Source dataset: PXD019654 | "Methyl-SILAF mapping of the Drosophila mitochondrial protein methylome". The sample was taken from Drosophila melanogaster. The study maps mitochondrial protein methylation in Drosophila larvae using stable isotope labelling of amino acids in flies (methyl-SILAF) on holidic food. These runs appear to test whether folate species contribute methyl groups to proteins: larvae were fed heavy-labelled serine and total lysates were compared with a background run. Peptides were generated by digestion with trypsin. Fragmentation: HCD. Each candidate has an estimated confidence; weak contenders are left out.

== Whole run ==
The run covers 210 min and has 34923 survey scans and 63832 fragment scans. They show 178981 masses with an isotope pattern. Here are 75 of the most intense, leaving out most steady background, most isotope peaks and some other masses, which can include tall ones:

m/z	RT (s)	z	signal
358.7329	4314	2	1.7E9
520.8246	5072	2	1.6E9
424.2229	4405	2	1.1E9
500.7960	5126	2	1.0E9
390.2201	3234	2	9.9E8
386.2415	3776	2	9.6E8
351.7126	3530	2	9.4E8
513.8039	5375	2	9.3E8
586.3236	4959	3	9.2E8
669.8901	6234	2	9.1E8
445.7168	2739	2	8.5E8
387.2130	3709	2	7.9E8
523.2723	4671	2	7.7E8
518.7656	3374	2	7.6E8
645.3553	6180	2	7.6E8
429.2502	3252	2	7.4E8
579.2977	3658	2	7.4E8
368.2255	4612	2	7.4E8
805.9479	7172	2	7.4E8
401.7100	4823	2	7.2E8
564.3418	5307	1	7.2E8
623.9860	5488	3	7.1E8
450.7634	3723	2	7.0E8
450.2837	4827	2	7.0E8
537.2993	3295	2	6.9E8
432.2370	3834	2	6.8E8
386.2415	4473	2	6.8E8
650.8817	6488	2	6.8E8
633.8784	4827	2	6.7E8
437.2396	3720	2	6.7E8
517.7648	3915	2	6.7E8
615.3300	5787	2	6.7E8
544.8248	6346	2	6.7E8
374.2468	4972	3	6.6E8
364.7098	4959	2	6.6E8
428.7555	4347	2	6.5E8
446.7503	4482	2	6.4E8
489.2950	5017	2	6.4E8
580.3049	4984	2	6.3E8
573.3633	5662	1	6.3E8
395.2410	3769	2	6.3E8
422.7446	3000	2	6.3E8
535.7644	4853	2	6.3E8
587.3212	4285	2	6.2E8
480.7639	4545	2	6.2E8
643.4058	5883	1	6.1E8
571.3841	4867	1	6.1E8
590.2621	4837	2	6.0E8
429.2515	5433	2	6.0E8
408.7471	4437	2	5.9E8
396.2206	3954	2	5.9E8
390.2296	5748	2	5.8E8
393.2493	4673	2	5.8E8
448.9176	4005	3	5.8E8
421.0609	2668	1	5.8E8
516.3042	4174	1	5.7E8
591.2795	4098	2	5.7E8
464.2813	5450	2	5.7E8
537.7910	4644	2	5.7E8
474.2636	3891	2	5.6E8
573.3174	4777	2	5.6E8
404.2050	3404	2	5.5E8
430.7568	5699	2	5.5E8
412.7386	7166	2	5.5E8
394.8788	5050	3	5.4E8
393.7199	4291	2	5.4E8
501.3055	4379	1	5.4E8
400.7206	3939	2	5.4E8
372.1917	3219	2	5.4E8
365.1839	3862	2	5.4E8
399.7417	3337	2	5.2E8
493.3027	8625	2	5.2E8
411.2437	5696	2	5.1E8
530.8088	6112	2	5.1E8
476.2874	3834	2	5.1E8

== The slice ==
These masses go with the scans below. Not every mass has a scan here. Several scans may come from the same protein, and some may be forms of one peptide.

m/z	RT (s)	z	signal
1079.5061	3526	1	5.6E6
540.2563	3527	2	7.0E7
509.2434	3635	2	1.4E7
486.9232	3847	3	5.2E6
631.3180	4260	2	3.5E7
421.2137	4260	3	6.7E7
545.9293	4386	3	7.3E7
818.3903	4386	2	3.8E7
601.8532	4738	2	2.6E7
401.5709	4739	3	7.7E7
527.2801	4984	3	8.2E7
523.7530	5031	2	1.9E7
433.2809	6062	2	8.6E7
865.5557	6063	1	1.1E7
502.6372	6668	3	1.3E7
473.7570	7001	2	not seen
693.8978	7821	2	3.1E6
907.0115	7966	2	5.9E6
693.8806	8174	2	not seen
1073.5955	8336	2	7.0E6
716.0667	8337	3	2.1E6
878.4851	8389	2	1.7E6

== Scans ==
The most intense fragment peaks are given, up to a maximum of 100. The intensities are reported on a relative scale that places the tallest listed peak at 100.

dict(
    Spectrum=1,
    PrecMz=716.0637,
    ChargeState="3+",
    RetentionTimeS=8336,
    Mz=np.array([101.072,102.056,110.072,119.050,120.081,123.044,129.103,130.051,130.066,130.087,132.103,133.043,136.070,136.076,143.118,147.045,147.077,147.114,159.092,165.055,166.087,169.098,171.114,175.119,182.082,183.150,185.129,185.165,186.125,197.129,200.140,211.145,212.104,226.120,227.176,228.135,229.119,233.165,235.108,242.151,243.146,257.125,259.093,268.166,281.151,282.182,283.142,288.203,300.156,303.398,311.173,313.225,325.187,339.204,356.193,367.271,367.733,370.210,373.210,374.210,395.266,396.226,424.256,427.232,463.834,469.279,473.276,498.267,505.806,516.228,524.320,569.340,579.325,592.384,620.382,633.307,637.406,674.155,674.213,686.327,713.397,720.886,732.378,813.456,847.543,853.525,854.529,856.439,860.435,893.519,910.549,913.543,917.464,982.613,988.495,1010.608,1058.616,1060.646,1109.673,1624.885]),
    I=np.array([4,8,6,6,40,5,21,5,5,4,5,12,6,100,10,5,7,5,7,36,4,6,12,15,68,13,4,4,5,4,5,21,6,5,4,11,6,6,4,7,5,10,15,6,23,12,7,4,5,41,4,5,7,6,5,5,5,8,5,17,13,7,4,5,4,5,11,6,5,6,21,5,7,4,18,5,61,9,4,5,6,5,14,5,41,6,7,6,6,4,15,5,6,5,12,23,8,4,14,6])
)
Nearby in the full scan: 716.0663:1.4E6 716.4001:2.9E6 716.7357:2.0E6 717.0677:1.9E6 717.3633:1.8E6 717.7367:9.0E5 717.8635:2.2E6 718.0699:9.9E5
Assigned peaks: 182.082 (y1 +Y); 281.151 (y2 +V); 243.146 (b2 +KN); 524.320 (b5 +PAL); 637.406 (b6 +I); 367.733 (b7 2+ +P); 847.543 (b8 +L); 1010.608 (b9 +Y); 505.806 (b9 2+); 1109.673 (b10 +V); 713.397 (b13 2+ +C[Carbamidomethyl]VG); 1624.885 (b16 +AGA); 226.120 (b2-NH3); 620.382 (b6-NH3); 982.613 (a9); 228.135 (internal-VGA); 242.151 (internal-GAI); 257.125 (internal-GAGA); 282.182 (internal-PAL); 283.142 (internal-NPA); 374.210 (internal-PLY); 395.266 (internal-PALI); 396.226 (internal-NPAL); 473.276 (internal-PLYV); 633.307 (internal-PLYVC[Carbamidomethyl]); 732.378 (internal-PLYVC[Carbamidomethyl]V); 133.043 (imm(C(cam))); 136.076 (imm(Y))
Rank 1: KNPALIPLYVC[Carbamidomethyl]VGAGAIGAVY, probability 99%
Protein: GEO09626p1 (ND-MLRQ, Q8SYJ2)

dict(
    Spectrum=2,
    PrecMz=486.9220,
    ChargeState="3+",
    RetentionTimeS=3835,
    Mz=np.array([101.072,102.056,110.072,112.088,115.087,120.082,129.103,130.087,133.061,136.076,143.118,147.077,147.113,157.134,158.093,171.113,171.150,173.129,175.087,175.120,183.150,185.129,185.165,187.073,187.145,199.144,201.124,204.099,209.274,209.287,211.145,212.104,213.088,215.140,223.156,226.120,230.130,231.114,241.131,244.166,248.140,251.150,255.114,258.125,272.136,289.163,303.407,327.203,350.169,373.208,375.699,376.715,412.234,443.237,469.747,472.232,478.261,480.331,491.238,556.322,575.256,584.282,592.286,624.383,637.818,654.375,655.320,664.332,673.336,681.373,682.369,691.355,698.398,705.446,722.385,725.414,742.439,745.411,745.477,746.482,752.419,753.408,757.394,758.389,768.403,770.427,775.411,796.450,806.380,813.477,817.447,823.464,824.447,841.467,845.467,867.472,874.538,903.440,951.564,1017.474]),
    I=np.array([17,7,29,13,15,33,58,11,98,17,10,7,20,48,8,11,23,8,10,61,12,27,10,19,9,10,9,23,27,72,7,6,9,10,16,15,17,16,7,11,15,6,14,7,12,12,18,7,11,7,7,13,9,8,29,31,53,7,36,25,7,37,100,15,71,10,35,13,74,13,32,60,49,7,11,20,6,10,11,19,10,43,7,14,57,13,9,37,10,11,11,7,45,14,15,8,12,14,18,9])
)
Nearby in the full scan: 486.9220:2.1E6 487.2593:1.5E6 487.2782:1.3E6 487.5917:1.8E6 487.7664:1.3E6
Assigned peaks: 175.120 (y1 +R); 289.163 (y2 +N); 491.238 (y3 +W[Oxidation]); 592.286 (y4 +T); 691.355 (y5 +V); 806.380 (y6 +D); 903.440 (y7 +P); 1017.474 (y8 +N); 637.818 (y10 2+ +TR); 673.336 (y11 2+ +A); 185.129 (b2 +LA); 556.322 (b5 +TRN); 768.403 (b7 +PD); 867.472 (b8 +V); 158.093 (y1-NH3); 272.136 (y2-NH3); 575.256 (y4-NH3); 664.332 (y11-H2O 2+); 375.699 (b7-H2O 2+); 157.134 (a2); 443.237 (internal-ATRN); 112.088 (imm(R-NH3))
Rank 1: LATRNPDVTW[Oxidation]NR, probability 90%
Protein: GEO09626p1 (ND-MLRQ, Q8SYJ2)

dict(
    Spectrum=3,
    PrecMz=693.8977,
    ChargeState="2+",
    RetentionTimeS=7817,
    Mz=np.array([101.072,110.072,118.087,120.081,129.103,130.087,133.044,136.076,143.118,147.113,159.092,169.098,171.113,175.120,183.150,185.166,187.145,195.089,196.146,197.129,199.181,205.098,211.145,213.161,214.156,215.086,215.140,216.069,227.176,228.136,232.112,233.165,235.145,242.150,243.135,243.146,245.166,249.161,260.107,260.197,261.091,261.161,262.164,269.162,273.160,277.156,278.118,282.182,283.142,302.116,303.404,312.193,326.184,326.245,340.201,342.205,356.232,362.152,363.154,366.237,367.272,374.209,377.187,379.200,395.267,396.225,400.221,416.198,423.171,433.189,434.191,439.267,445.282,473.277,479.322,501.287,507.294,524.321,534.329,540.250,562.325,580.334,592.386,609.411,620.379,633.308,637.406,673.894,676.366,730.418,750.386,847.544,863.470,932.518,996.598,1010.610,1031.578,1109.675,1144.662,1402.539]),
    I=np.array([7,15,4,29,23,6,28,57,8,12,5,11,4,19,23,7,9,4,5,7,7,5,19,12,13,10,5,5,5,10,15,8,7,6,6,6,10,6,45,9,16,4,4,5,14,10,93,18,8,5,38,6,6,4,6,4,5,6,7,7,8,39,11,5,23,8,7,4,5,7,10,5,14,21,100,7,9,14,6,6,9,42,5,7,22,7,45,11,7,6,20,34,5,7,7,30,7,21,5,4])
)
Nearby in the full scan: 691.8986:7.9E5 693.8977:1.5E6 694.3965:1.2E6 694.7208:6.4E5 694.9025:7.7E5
Compared with scan 1, this peptide measures about 759.39 Da lighter. The peaks in common include scan 1's b2, b5, b6, b8, b9 and b10.
Assigned peaks: 118.087 (y1 +V); 278.118 (y2 +C[Carbamidomethyl]); 377.187 (y3 +V); 540.250 (y4 +Y); 750.386 (y6 +PL); 863.470 (y7 +I); 243.146 (b2 +KN); 340.201 (b3 +P); 524.321 (b5 +AL); 637.406 (b6 +I); 847.544 (b8 +PL); 1010.610 (b9 +Y); 1109.675 (b10 +V); 260.107 (y2-H2O); 507.294 (b5-NH3); 620.379 (b6-NH3); 609.411 (a6); 282.182 (internal-PAL); 283.142 (internal-NPA); 374.209 (internal-PLY); 395.267 (internal-PALI); 396.225 (internal-NPAL); 423.171 (internal-YVC[Carbamidomethyl]); 473.277 (internal-PLYV); 633.308 (internal-PLYVC[Carbamidomethyl]); 133.044 (imm(C(cam))); 136.076 (imm(Y))
Rank 1: KNPALIPLYVC[Carbamidomethyl]V, probability 99%
Protein: GEO09626p1 (ND-MLRQ, Q8SYJ2)

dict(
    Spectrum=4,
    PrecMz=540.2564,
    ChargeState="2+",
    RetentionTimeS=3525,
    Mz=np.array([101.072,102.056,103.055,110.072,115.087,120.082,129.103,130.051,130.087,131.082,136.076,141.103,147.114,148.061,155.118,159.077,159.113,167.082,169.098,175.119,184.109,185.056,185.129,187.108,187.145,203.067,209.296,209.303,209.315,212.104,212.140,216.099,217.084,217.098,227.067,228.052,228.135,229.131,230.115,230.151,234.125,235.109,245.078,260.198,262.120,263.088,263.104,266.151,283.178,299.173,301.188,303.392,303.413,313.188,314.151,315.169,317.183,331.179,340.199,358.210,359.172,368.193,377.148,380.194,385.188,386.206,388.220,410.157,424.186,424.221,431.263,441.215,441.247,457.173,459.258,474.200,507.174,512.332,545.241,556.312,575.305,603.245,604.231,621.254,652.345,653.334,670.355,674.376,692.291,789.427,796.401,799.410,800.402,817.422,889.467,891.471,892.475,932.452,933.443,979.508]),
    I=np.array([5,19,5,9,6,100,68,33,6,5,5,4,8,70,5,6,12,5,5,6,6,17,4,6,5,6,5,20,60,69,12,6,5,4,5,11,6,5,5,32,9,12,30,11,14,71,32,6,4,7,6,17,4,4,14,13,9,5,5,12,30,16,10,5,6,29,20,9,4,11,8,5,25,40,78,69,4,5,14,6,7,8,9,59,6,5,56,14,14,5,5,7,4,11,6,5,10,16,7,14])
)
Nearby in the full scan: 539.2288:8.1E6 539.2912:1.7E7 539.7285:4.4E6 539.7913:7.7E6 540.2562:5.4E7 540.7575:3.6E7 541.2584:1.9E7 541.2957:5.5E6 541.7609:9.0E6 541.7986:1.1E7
Assigned peaks: 148.061 (y1 +E); 263.088 (y2 +D); 410.157 (y3 +F); 621.254 (y5 +PN); 692.291 (y6 +A); 230.151 (b2 +TK); 317.183 (b3 +S); 388.220 (b4 +A); 459.258 (b5 +A); 556.312 (b6 +P); 670.355 (b7 +N); 817.422 (b8 +F); 932.452 (b9 +D); 130.051 (y1-H2O); 245.078 (y2-H2O); 507.174 (y4-NH3); 603.245 (y5-H2O); 604.231 (y5-NH3); 212.140 (b2-H2O); 299.173 (b3-H2O); 441.247 (b5-H2O); 652.345 (b7-H2O); 653.334 (b7-NH3); 799.410 (b8-H2O); 800.402 (b8-NH3); 431.263 (a5); 789.427 (a8); 131.082 (internal-SA-CO); 141.103 (internal-AP-CO); 159.077 (internal-SA); 169.098 (internal-AP); 184.109 (internal-PN-CO); 212.104 (internal-PN); 230.115 (internal-SAA); 234.125 (internal-NF-CO); 235.109 (internal-FD-CO); 262.120 (internal-NF); 263.104 (internal-FD); 358.210 (internal-KSAA); 359.172 (internal-PNF); 377.148 (internal-NFD); 474.200 (internal-PNFD); 102.056 (imm(E)); 120.082 (imm(F))
Rank 1: TKSAAPNFDE, probability 99%
Protein: GEO09626p1 (ND-MLRQ, Q8SYJ2)

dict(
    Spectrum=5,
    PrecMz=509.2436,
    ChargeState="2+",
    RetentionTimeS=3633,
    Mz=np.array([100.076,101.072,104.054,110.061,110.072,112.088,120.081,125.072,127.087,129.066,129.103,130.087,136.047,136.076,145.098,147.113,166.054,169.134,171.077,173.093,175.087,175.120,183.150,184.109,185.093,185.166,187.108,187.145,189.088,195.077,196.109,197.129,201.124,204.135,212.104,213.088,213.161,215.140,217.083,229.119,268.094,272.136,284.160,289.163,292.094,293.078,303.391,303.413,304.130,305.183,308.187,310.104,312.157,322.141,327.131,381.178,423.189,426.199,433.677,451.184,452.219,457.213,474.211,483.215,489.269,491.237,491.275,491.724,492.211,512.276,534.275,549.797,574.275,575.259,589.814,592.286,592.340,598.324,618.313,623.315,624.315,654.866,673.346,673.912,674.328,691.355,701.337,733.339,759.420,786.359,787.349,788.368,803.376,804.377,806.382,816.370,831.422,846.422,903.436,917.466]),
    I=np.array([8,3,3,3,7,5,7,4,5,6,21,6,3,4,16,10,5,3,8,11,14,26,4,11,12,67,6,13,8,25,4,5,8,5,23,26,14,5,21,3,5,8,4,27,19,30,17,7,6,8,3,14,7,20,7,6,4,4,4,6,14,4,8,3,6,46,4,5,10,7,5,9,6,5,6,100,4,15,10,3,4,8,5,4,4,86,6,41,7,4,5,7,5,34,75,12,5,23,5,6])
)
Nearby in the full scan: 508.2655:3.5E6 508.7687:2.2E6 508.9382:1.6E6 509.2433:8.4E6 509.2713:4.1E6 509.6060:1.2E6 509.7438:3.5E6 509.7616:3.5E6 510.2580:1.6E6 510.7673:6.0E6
Compared with scan 2, this peptide measures about 441.27 Da lighter. Shared peaks include scan 2's y1, y2, y3, y4, y5, y6 and y7. Shifted by that mass: that scan's b7 to 327.131 (b3 here), b8 to 426.199 (b4 here).
Assigned peaks: 175.120 (y1 +R); 289.163 (y2 +N); 491.237 (y3 +W[Oxidation]); 592.286 (y4 +T); 691.355 (y5 +V); 806.382 (y6 +D); 903.436 (y7 +P); 452.219 (y7 2+); 212.104 (b2 +NP); 327.131 (b3 +D); 426.199 (b4 +V); 272.136 (y2-NH3); 474.211 (y3-NH3); 574.275 (y4-H2O); 575.259 (y4-NH3); 673.346 (y5-H2O); 674.328 (y5-NH3); 788.368 (y6-H2O); 195.077 (b2-NH3); 310.104 (b3-NH3); 184.109 (a2); 185.093 (internal-PD-CO); 201.124 (internal-VT); 213.088 (internal-PD); 304.130 (internal-TW[Oxidation]); 312.157 (internal-PDV); 112.088 (imm(R-NH3))
Rank 1: NPDVTW[Oxidation]NR, probability 90%
Protein: GEO09626p1 (ND-MLRQ, Q8SYJ2)

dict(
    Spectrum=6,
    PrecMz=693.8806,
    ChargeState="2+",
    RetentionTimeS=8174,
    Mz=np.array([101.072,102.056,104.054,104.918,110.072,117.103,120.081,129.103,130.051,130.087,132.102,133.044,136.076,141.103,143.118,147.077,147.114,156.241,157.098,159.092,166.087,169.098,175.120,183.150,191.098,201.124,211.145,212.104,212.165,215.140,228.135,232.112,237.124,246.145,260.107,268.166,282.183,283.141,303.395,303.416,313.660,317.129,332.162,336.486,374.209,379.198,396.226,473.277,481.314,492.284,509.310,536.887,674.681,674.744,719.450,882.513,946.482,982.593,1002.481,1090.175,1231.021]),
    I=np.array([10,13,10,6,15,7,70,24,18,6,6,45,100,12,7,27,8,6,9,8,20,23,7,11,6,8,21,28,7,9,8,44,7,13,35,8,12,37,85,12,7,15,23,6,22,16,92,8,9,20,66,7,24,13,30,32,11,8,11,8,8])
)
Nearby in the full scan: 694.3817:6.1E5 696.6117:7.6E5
Assigned peaks: 147.077 (y2 +GA); 246.145 (y3 +V); 212.104 (b2 +NP); 283.141 (b3 +A); 396.226 (b4 +L); 509.310 (b5 +I); 719.450 (b7 +PL); 882.513 (b8 +Y); 228.135 (y3-H2O); 379.198 (b4-NH3); 492.284 (b5-NH3); 481.314 (a5); 282.183 (internal-PAL); 317.129 (internal-C[Carbamidomethyl]VG); 374.209 (internal-PLY); 473.277 (internal-PLYV); 133.044 (imm(C(cam))); 136.076 (imm(Y))
Rank 1: NPALIPLYVC[Carbamidomethyl]VGA, probability 99%
Protein: GEO09626p1 (ND-MLRQ, Q8SYJ2)

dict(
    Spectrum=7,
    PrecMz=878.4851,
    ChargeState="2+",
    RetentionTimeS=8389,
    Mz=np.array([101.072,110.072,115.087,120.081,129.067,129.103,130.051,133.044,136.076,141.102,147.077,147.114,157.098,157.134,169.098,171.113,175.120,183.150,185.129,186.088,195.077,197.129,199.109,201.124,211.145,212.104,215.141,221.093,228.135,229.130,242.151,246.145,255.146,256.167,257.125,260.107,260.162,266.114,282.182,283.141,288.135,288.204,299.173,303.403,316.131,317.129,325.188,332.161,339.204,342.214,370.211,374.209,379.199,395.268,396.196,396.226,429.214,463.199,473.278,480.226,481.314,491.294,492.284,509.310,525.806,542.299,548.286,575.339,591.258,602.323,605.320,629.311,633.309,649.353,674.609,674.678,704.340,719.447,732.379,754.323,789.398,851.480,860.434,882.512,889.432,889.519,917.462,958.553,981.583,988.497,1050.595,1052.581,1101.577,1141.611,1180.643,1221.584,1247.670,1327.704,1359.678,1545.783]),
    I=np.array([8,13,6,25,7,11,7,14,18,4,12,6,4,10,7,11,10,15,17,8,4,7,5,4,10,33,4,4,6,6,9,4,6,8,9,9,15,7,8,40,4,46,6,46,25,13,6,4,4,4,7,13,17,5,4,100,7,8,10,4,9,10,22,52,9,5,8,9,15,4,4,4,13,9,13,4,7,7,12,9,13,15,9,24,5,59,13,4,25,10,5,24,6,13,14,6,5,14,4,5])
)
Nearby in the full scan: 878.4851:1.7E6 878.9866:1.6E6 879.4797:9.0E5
Compared with scan 6, this peptide measures about 369.21 Da heavier. Shared peaks include scan 6's b2, b3, b4, b5, b7, b8 and y2.
Assigned peaks: 147.077 (y2 +GA); 260.162 (y3 +I); 212.104 (b2 +NP); 283.141 (b3 +A); 396.226 (b4 +L); 509.310 (b5 +I); 719.447 (b7 +PL); 882.512 (b8 +Y); 981.583 (b9 +V); 1141.611 (b10 +C[Carbamidomethyl]); 129.067 (y2-H2O); 242.151 (y3-H2O); 195.077 (b2-NH3); 266.114 (b3-NH3); 379.199 (b4-NH3); 492.284 (b5-NH3); 255.146 (a3); 481.314 (a5); 186.088 (internal-GAG); 228.135 (internal-VGA); 257.125 (internal-GAGA); 282.182 (internal-PAL); 299.173 (internal-GAIG); 317.129 (internal-C[Carbamidomethyl]VG); 374.209 (internal-PLY); 395.268 (internal-PALI); 473.278 (internal-PLYV); 633.309 (internal-PLYVC[Carbamidomethyl]); 732.379 (internal-PLYVC[Carbamidomethyl]V); 133.044 (imm(C(cam))); 136.076 (imm(Y))
Rank 1: NPALIPLYVC[Carbamidomethyl]VGAGAIGA, probability 99%
Protein: GEO09626p1 (ND-MLRQ, Q8SYJ2)

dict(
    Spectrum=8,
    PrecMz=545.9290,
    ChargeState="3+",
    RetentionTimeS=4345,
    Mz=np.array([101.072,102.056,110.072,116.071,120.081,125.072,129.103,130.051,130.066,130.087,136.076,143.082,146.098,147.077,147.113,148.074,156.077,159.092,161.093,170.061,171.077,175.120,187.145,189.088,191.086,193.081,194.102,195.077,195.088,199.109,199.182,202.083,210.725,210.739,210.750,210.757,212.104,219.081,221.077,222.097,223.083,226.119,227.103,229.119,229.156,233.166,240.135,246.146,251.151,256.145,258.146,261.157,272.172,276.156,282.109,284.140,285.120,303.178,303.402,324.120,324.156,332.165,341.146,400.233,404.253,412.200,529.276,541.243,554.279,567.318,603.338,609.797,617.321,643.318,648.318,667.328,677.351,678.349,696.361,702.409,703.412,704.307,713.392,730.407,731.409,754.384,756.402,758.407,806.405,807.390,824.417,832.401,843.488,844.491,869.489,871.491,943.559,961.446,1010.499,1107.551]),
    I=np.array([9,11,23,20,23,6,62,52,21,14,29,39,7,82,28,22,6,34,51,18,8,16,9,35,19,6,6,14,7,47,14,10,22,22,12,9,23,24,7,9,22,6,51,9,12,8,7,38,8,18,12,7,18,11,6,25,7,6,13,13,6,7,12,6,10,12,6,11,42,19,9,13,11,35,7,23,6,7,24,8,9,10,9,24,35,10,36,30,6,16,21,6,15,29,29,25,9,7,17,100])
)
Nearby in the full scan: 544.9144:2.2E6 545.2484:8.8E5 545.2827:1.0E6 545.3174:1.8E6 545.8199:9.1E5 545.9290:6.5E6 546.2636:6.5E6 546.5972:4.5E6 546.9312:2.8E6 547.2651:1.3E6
Assigned peaks: 147.113 (y1 +K); 276.156 (y2 +E); 404.253 (y3 +K); 567.318 (y4 +Y); 696.361 (y5 +E); 824.417 (y6 +Q); 1010.499 (y7 +W); 1107.551 (y8 +P); 554.279 (y8 2+); 667.328 (y10 2+ +PE); 189.088 (b2 +TS); 129.103 (y1-H2O); 130.087 (y1-NH3); 258.146 (y2-H2O); 678.349 (y5-H2O); 806.405 (y6-H2O); 807.390 (y6-NH3); 609.797 (y9-H2O 2+); 171.077 (b2-H2O); 285.120 (b3-H2O); 161.093 (a2); 324.156 (internal-PEP); 341.146 (internal-NPE); 412.200 (internal-PWQ); 541.243 (internal-EPWQ); 704.307 (internal-PWQEY); 832.401 (internal-PWQEYK); 101.072 (imm(Q)); 102.056 (imm(E)); 136.076 (imm(Y)); 159.092 (imm(W))
Rank 1: TSNPEPWQEYKEK, probability 99%
Protein: GEO09626p1 (ND-MLRQ, Q8SYJ2)

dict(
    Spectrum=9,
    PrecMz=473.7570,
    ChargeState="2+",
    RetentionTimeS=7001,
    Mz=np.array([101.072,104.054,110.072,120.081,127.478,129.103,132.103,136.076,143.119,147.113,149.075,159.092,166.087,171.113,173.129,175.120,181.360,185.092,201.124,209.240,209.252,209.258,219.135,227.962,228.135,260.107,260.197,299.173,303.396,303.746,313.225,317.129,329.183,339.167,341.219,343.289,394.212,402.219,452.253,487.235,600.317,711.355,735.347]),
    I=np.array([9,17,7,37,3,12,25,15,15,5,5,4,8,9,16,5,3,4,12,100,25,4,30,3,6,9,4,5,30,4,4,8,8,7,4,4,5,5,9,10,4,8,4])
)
Assigned peaks: 132.103 (y1 +L); 219.135 (y2 +S); 260.107 (b2 +MQ); 317.129 (b3 +G); 487.235 (b5 +LG); 600.317 (b6 +L); 201.124 (y2-H2O); 329.183 (y3-H2O); 711.355 (b7-NH3); 228.135 (internal-GLG); 299.173 (internal-QGL); 341.219 (internal-GLGL); 101.072 (imm(Q)); 104.054 (imm(M))
Rank 1: MQGLGLQSL, probability 99%
Protein: GEO09626p1 (ND-MLRQ, Q8SYJ2)

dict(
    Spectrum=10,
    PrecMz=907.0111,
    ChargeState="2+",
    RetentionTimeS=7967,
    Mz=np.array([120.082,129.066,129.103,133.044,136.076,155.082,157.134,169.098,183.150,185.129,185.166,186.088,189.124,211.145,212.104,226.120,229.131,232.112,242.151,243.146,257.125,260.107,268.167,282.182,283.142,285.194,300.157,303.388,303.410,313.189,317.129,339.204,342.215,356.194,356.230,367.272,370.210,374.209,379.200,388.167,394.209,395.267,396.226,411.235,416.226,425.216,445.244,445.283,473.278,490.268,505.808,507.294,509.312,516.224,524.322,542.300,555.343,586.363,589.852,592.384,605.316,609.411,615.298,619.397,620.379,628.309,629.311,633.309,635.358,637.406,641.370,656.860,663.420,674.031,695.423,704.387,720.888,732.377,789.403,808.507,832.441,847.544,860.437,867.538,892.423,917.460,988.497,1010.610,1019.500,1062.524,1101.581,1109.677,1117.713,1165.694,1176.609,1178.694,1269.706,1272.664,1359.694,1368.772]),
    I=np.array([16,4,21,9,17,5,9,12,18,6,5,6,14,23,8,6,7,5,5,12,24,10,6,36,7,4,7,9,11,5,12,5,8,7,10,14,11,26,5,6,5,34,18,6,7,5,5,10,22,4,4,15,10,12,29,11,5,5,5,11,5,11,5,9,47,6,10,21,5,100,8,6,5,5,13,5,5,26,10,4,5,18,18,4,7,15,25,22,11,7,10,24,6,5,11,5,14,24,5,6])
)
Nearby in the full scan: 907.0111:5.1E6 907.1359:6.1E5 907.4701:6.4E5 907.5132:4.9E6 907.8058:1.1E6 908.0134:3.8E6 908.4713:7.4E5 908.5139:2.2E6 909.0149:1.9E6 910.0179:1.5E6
Against scan 1, the neutral mass is about 333.16 Da lighter. The peaks in common include that scan's b2, b5, b6, b8, b9, b9 2+ and b10.
Assigned peaks: 189.124 (y2 +IG); 445.244 (y6); 1176.609 (y12); 243.146 (b2 +KN); 411.235 (b4 +PA); 524.322 (b5 +L); 637.406 (b6 +I); 847.544 (b8 +PL); 1010.610 (b9 +Y); 505.808 (b9 2+); 1109.677 (b10 +V); 555.343 (b10 2+); 1269.706 (b11 +C[Carbamidomethyl]); 635.358 (b11 2+); 1368.772 (b12 +V); 242.151 (y3-H2O); 226.120 (b2-NH3); 394.209 (b4-NH3); 507.294 (b5-NH3); 619.397 (b6-H2O); 620.379 (b6-NH3); 609.411 (a6); 186.088 (internal-GAG); 257.125 (internal-GAGA); 282.182 (internal-PAL); 283.142 (internal-NPA); 313.189 (internal-AGAI); 317.129 (internal-C[Carbamidomethyl]VG); 374.209 (internal-PLY); 388.167 (internal-C[Carbamidomethyl]VGA); 395.267 (internal-PALI); 396.226 (internal-NPAL); 473.278 (internal-PLYV); 633.309 (internal-PLYVC[Carbamidomethyl]); 732.377 (internal-PLYVC[Carbamidomethyl]V); 133.044 (imm(C(cam))); 136.076 (imm(Y))
Rank 1: KNPALIPLYVC[Carbamidomethyl]VGAGAIG, probability 99%
Protein: GEO09626p1 (ND-MLRQ, Q8SYJ2)

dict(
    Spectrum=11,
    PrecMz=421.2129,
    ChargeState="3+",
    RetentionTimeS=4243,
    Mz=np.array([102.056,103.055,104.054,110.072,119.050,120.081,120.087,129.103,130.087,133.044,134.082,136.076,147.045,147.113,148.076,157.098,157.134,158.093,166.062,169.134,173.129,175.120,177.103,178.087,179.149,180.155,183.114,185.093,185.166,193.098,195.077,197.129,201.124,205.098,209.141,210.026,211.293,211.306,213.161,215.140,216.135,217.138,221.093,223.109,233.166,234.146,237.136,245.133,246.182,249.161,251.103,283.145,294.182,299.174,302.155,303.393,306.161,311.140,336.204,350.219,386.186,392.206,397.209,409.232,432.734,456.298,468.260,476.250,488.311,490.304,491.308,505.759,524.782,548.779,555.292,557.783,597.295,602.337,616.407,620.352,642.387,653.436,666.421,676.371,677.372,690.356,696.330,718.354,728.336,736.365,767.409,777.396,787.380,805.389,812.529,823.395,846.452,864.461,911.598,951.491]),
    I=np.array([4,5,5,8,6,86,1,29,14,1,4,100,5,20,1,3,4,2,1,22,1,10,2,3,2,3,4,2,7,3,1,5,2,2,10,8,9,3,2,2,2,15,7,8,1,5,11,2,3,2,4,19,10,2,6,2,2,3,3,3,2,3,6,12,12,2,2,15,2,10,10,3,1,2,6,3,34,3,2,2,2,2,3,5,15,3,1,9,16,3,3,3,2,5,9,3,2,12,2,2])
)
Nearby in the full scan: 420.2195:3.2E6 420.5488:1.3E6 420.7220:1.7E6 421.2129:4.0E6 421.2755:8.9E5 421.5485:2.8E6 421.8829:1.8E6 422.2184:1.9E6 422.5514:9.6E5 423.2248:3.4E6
Assigned peaks: 147.113 (y1 +K); 234.146 (y2 +S); 397.209 (y3 +Y); 767.409 (y6 +VRD); 864.461 (y7 +P); 432.734 (y7 2+); 951.491 (y8 +S); 476.250 (y8 2+); 557.783 (y9 2+ +Y); 311.140 (b2 +FY); 129.103 (y1-H2O); 130.087 (y1-NH3); 216.135 (y2-H2O); 846.452 (y7-H2O); 548.779 (y9-H2O 2+); 283.145 (a2); 157.098 (internal-SP-CO); 169.134 (internal-PV-CO); 185.093 (internal-SP); 197.129 (internal-PV); 223.109 (internal-YS-CO); 251.103 (internal-YS); 468.260 (internal-PVRD); 718.354 (internal-PVRDYS); 120.081 (imm(F)); 136.076 (imm(Y))
Rank 1: FYSPVRDYSK, probability 99%
Protein: GEO09626p1 (ND-MLRQ, Q8SYJ2)

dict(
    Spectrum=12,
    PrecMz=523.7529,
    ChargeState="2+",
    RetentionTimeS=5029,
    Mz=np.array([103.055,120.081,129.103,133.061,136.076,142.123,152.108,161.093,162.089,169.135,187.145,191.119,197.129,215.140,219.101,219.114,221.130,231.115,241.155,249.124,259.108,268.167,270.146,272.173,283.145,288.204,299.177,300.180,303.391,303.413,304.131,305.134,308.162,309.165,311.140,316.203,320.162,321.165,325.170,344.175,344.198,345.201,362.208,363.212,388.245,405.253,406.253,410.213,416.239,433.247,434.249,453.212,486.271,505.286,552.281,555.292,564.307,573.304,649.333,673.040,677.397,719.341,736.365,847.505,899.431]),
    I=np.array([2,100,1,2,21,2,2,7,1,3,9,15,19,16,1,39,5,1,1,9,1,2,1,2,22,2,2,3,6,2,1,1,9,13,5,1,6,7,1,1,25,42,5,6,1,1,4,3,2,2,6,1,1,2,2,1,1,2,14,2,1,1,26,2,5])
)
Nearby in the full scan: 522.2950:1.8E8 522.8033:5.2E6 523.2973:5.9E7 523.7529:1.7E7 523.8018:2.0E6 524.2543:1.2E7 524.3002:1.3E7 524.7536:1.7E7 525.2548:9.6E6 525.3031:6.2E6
Relative to scan 11, the neutral mass is about 215.13 Da lighter. Recurring here: that scan's b2. Shifted by that mass, divided by the ion's charge: that scan's y6 to 552.281 (y4 here), y7 to 649.333 (y5 here), y7 2+ to 325.170 (y5 2+ here), y8 to 736.365 (y6 here).
Assigned peaks: 453.212 (y3 +RDY); 552.281 (y4 +V); 649.333 (y5 +P); 325.170 (y5 2+); 736.365 (y6 +S); 899.431 (y7 +Y); 311.140 (b2 +FY); 719.341 (y6-NH3); 283.145 (a2); 120.081 (imm(F)); 136.076 (imm(Y))
Rank 1: FYSPVRDY, probability 80%
Protein: GEO09626p1 (ND-MLRQ, Q8SYJ2), if the peptide is right

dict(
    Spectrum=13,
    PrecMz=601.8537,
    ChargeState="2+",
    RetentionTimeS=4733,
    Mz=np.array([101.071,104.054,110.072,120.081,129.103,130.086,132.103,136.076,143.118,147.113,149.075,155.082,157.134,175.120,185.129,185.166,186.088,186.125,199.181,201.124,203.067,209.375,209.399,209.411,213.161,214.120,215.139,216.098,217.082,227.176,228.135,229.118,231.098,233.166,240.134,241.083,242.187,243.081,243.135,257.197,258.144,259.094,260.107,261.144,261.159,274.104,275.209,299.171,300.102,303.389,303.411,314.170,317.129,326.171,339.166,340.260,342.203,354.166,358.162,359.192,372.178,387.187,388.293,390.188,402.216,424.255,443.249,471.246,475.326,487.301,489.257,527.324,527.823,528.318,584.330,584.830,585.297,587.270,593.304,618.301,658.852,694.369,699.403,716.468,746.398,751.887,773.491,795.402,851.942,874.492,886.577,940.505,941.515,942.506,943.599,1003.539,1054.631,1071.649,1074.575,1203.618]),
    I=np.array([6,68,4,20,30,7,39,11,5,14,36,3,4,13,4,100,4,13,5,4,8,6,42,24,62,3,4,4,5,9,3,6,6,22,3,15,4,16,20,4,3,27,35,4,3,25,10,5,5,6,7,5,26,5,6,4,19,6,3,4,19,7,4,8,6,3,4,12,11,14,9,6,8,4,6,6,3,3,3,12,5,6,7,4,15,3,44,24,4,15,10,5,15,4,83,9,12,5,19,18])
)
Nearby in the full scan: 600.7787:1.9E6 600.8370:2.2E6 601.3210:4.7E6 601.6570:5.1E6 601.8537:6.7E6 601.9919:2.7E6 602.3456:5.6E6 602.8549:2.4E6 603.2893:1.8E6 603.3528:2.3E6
Against scan 9, this peptide measures about 256.19 Da heavier. The peaks in common include that scan's b2 and b3. Moved by the same mass: scan 9's y1 to 388.293 (y3 here), y2 to 475.326 (y4 here).
Assigned peaks: 147.113 (y1 +K); 275.209 (y2 +K); 388.293 (y3 +L); 475.326 (y4 +S); 716.468 (y6 +LQ); 773.491 (y7 +G); 886.577 (y8 +L); 943.599 (y9 +G); 1071.649 (y10 +Q); 260.107 (b2 +MQ); 317.129 (b3 +G); 129.103 (y1-H2O); 130.086 (y1-NH3); 257.197 (y2-H2O); 1054.631 (y10-NH3); 527.324 (y10-H2O 2+); 527.823 (y10-NH3 2+); 243.081 (b2-NH3); 300.102 (b3-NH3); 228.135 (internal-GLG); 299.171 (internal-QGL); 101.071 (imm(Q)); 104.054 (imm(M))
Rank 1: MQGLGLQSLKK, probability 99%
Protein: GEO09626p1 (ND-MLRQ, Q8SYJ2)

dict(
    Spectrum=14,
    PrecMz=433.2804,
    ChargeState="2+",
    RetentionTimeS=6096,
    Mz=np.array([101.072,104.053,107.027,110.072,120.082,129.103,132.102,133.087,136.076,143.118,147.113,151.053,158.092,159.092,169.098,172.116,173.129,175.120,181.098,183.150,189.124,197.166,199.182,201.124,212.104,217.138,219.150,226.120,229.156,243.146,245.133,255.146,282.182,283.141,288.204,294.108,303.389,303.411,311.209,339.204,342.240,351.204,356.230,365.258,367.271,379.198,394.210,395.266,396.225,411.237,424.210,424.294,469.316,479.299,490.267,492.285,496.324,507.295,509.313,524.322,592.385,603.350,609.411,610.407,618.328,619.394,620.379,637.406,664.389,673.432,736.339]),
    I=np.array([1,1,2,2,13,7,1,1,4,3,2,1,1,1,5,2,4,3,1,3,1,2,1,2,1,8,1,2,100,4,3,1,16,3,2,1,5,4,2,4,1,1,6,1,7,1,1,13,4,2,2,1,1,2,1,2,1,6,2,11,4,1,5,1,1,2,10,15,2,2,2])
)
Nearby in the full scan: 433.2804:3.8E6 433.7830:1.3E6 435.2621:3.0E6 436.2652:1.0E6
Compared with scan 3, this peptide measures about 521.23 Da lighter. Recurring here: that scan's b2, b5 and b6. Moved by the same mass: scan 3's y6 to 229.156 (y2 here), y7 to 342.240 (y3 here).
Assigned peaks: 132.102 (y1 +L); 229.156 (y2 +P); 342.240 (y3 +I); 243.146 (b2 +KN); 411.237 (b4 +PA); 524.322 (b5 +L); 637.406 (b6 +I); 226.120 (b2-NH3); 394.210 (b4-NH3); 507.295 (b5-NH3); 619.394 (b6-H2O); 620.379 (b6-NH3); 496.324 (a5); 609.411 (a6); 169.098 (internal-PA); 212.104 (internal-NP); 282.182 (internal-PAL); 283.141 (internal-NPA); 395.266 (internal-PALI); 396.225 (internal-NPAL)
Rank 1: KNPALIPL, probability 98%
Protein: GEO09626p1 (ND-MLRQ, Q8SYJ2)

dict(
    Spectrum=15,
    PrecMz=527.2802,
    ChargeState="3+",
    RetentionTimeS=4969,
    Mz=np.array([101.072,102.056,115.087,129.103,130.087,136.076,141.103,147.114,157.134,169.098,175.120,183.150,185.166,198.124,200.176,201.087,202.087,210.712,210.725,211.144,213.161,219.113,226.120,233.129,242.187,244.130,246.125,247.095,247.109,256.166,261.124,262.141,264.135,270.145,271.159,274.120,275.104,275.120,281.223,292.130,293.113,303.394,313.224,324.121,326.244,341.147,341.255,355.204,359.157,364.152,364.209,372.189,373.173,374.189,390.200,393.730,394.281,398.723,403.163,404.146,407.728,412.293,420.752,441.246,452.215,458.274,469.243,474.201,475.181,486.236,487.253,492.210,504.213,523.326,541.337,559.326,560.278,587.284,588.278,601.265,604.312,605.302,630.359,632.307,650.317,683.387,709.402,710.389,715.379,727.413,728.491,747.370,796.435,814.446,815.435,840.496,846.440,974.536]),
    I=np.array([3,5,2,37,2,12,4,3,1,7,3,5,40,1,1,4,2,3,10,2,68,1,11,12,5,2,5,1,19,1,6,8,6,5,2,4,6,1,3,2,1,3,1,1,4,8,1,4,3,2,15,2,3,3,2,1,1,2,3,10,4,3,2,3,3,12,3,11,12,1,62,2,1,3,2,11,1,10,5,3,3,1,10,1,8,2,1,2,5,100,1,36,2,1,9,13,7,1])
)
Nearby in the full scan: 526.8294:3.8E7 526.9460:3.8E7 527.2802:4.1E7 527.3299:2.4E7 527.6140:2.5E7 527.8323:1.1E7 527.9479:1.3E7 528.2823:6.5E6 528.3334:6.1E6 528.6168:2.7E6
Assigned peaks: no ion series assigned
Rank 1: none found

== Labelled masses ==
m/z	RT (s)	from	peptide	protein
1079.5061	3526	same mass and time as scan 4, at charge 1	TKSAAPNFDE	ND-MLRQ
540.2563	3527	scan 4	TKSAAPNFDE	ND-MLRQ
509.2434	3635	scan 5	NPDVTW[Oxidation]NR	ND-MLRQ
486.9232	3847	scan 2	LATRNPDVTW[Oxidation]NR	ND-MLRQ
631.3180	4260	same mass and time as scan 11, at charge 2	FYSPVRDYSK	ND-MLRQ
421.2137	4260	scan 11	FYSPVRDYSK	ND-MLRQ
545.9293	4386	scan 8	TSNPEPWQEYKEK	ND-MLRQ
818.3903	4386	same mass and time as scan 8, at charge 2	TSNPEPWQEYKEK	ND-MLRQ
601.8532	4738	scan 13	MQGLGLQSLKK	ND-MLRQ
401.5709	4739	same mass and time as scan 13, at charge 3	MQGLGLQSLKK	ND-MLRQ
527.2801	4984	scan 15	unknown	-
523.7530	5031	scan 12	FYSPVRDY (uncertain)	ND-MLRQ, if the peptide is right
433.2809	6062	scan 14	KNPALIPL	ND-MLRQ
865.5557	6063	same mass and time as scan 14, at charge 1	KNPALIPL	ND-MLRQ
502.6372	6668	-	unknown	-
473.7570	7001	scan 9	MQGLGLQSL	ND-MLRQ
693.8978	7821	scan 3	KNPALIPLYVC[Carbamidomethyl]V	ND-MLRQ
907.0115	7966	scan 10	KNPALIPLYVC[Carbamidomethyl]VGAGAIG	ND-MLRQ
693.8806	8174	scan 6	NPALIPLYVC[Carbamidomethyl]VGA	ND-MLRQ
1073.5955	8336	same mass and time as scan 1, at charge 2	KNPALIPLYVC[Carbamidomethyl]VGAGAIGAVY	ND-MLRQ
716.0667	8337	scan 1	KNPALIPLYVC[Carbamidomethyl]VGAGAIGAVY	ND-MLRQ
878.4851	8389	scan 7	NPALIPLYVC[Carbamidomethyl]VGAGAIGA	ND-MLRQ

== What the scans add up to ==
- Scans 1, 2, 3, 4, 5, 6, 7, 8, 9, 10, 11, 13 and 14: 13 peptides of GEO09626p1 (ND-MLRQ, Q8SYJ2). These scans cover residues 1-31, 36-60 and 64-83 of its 83 residues. Scan 12 may belong here too.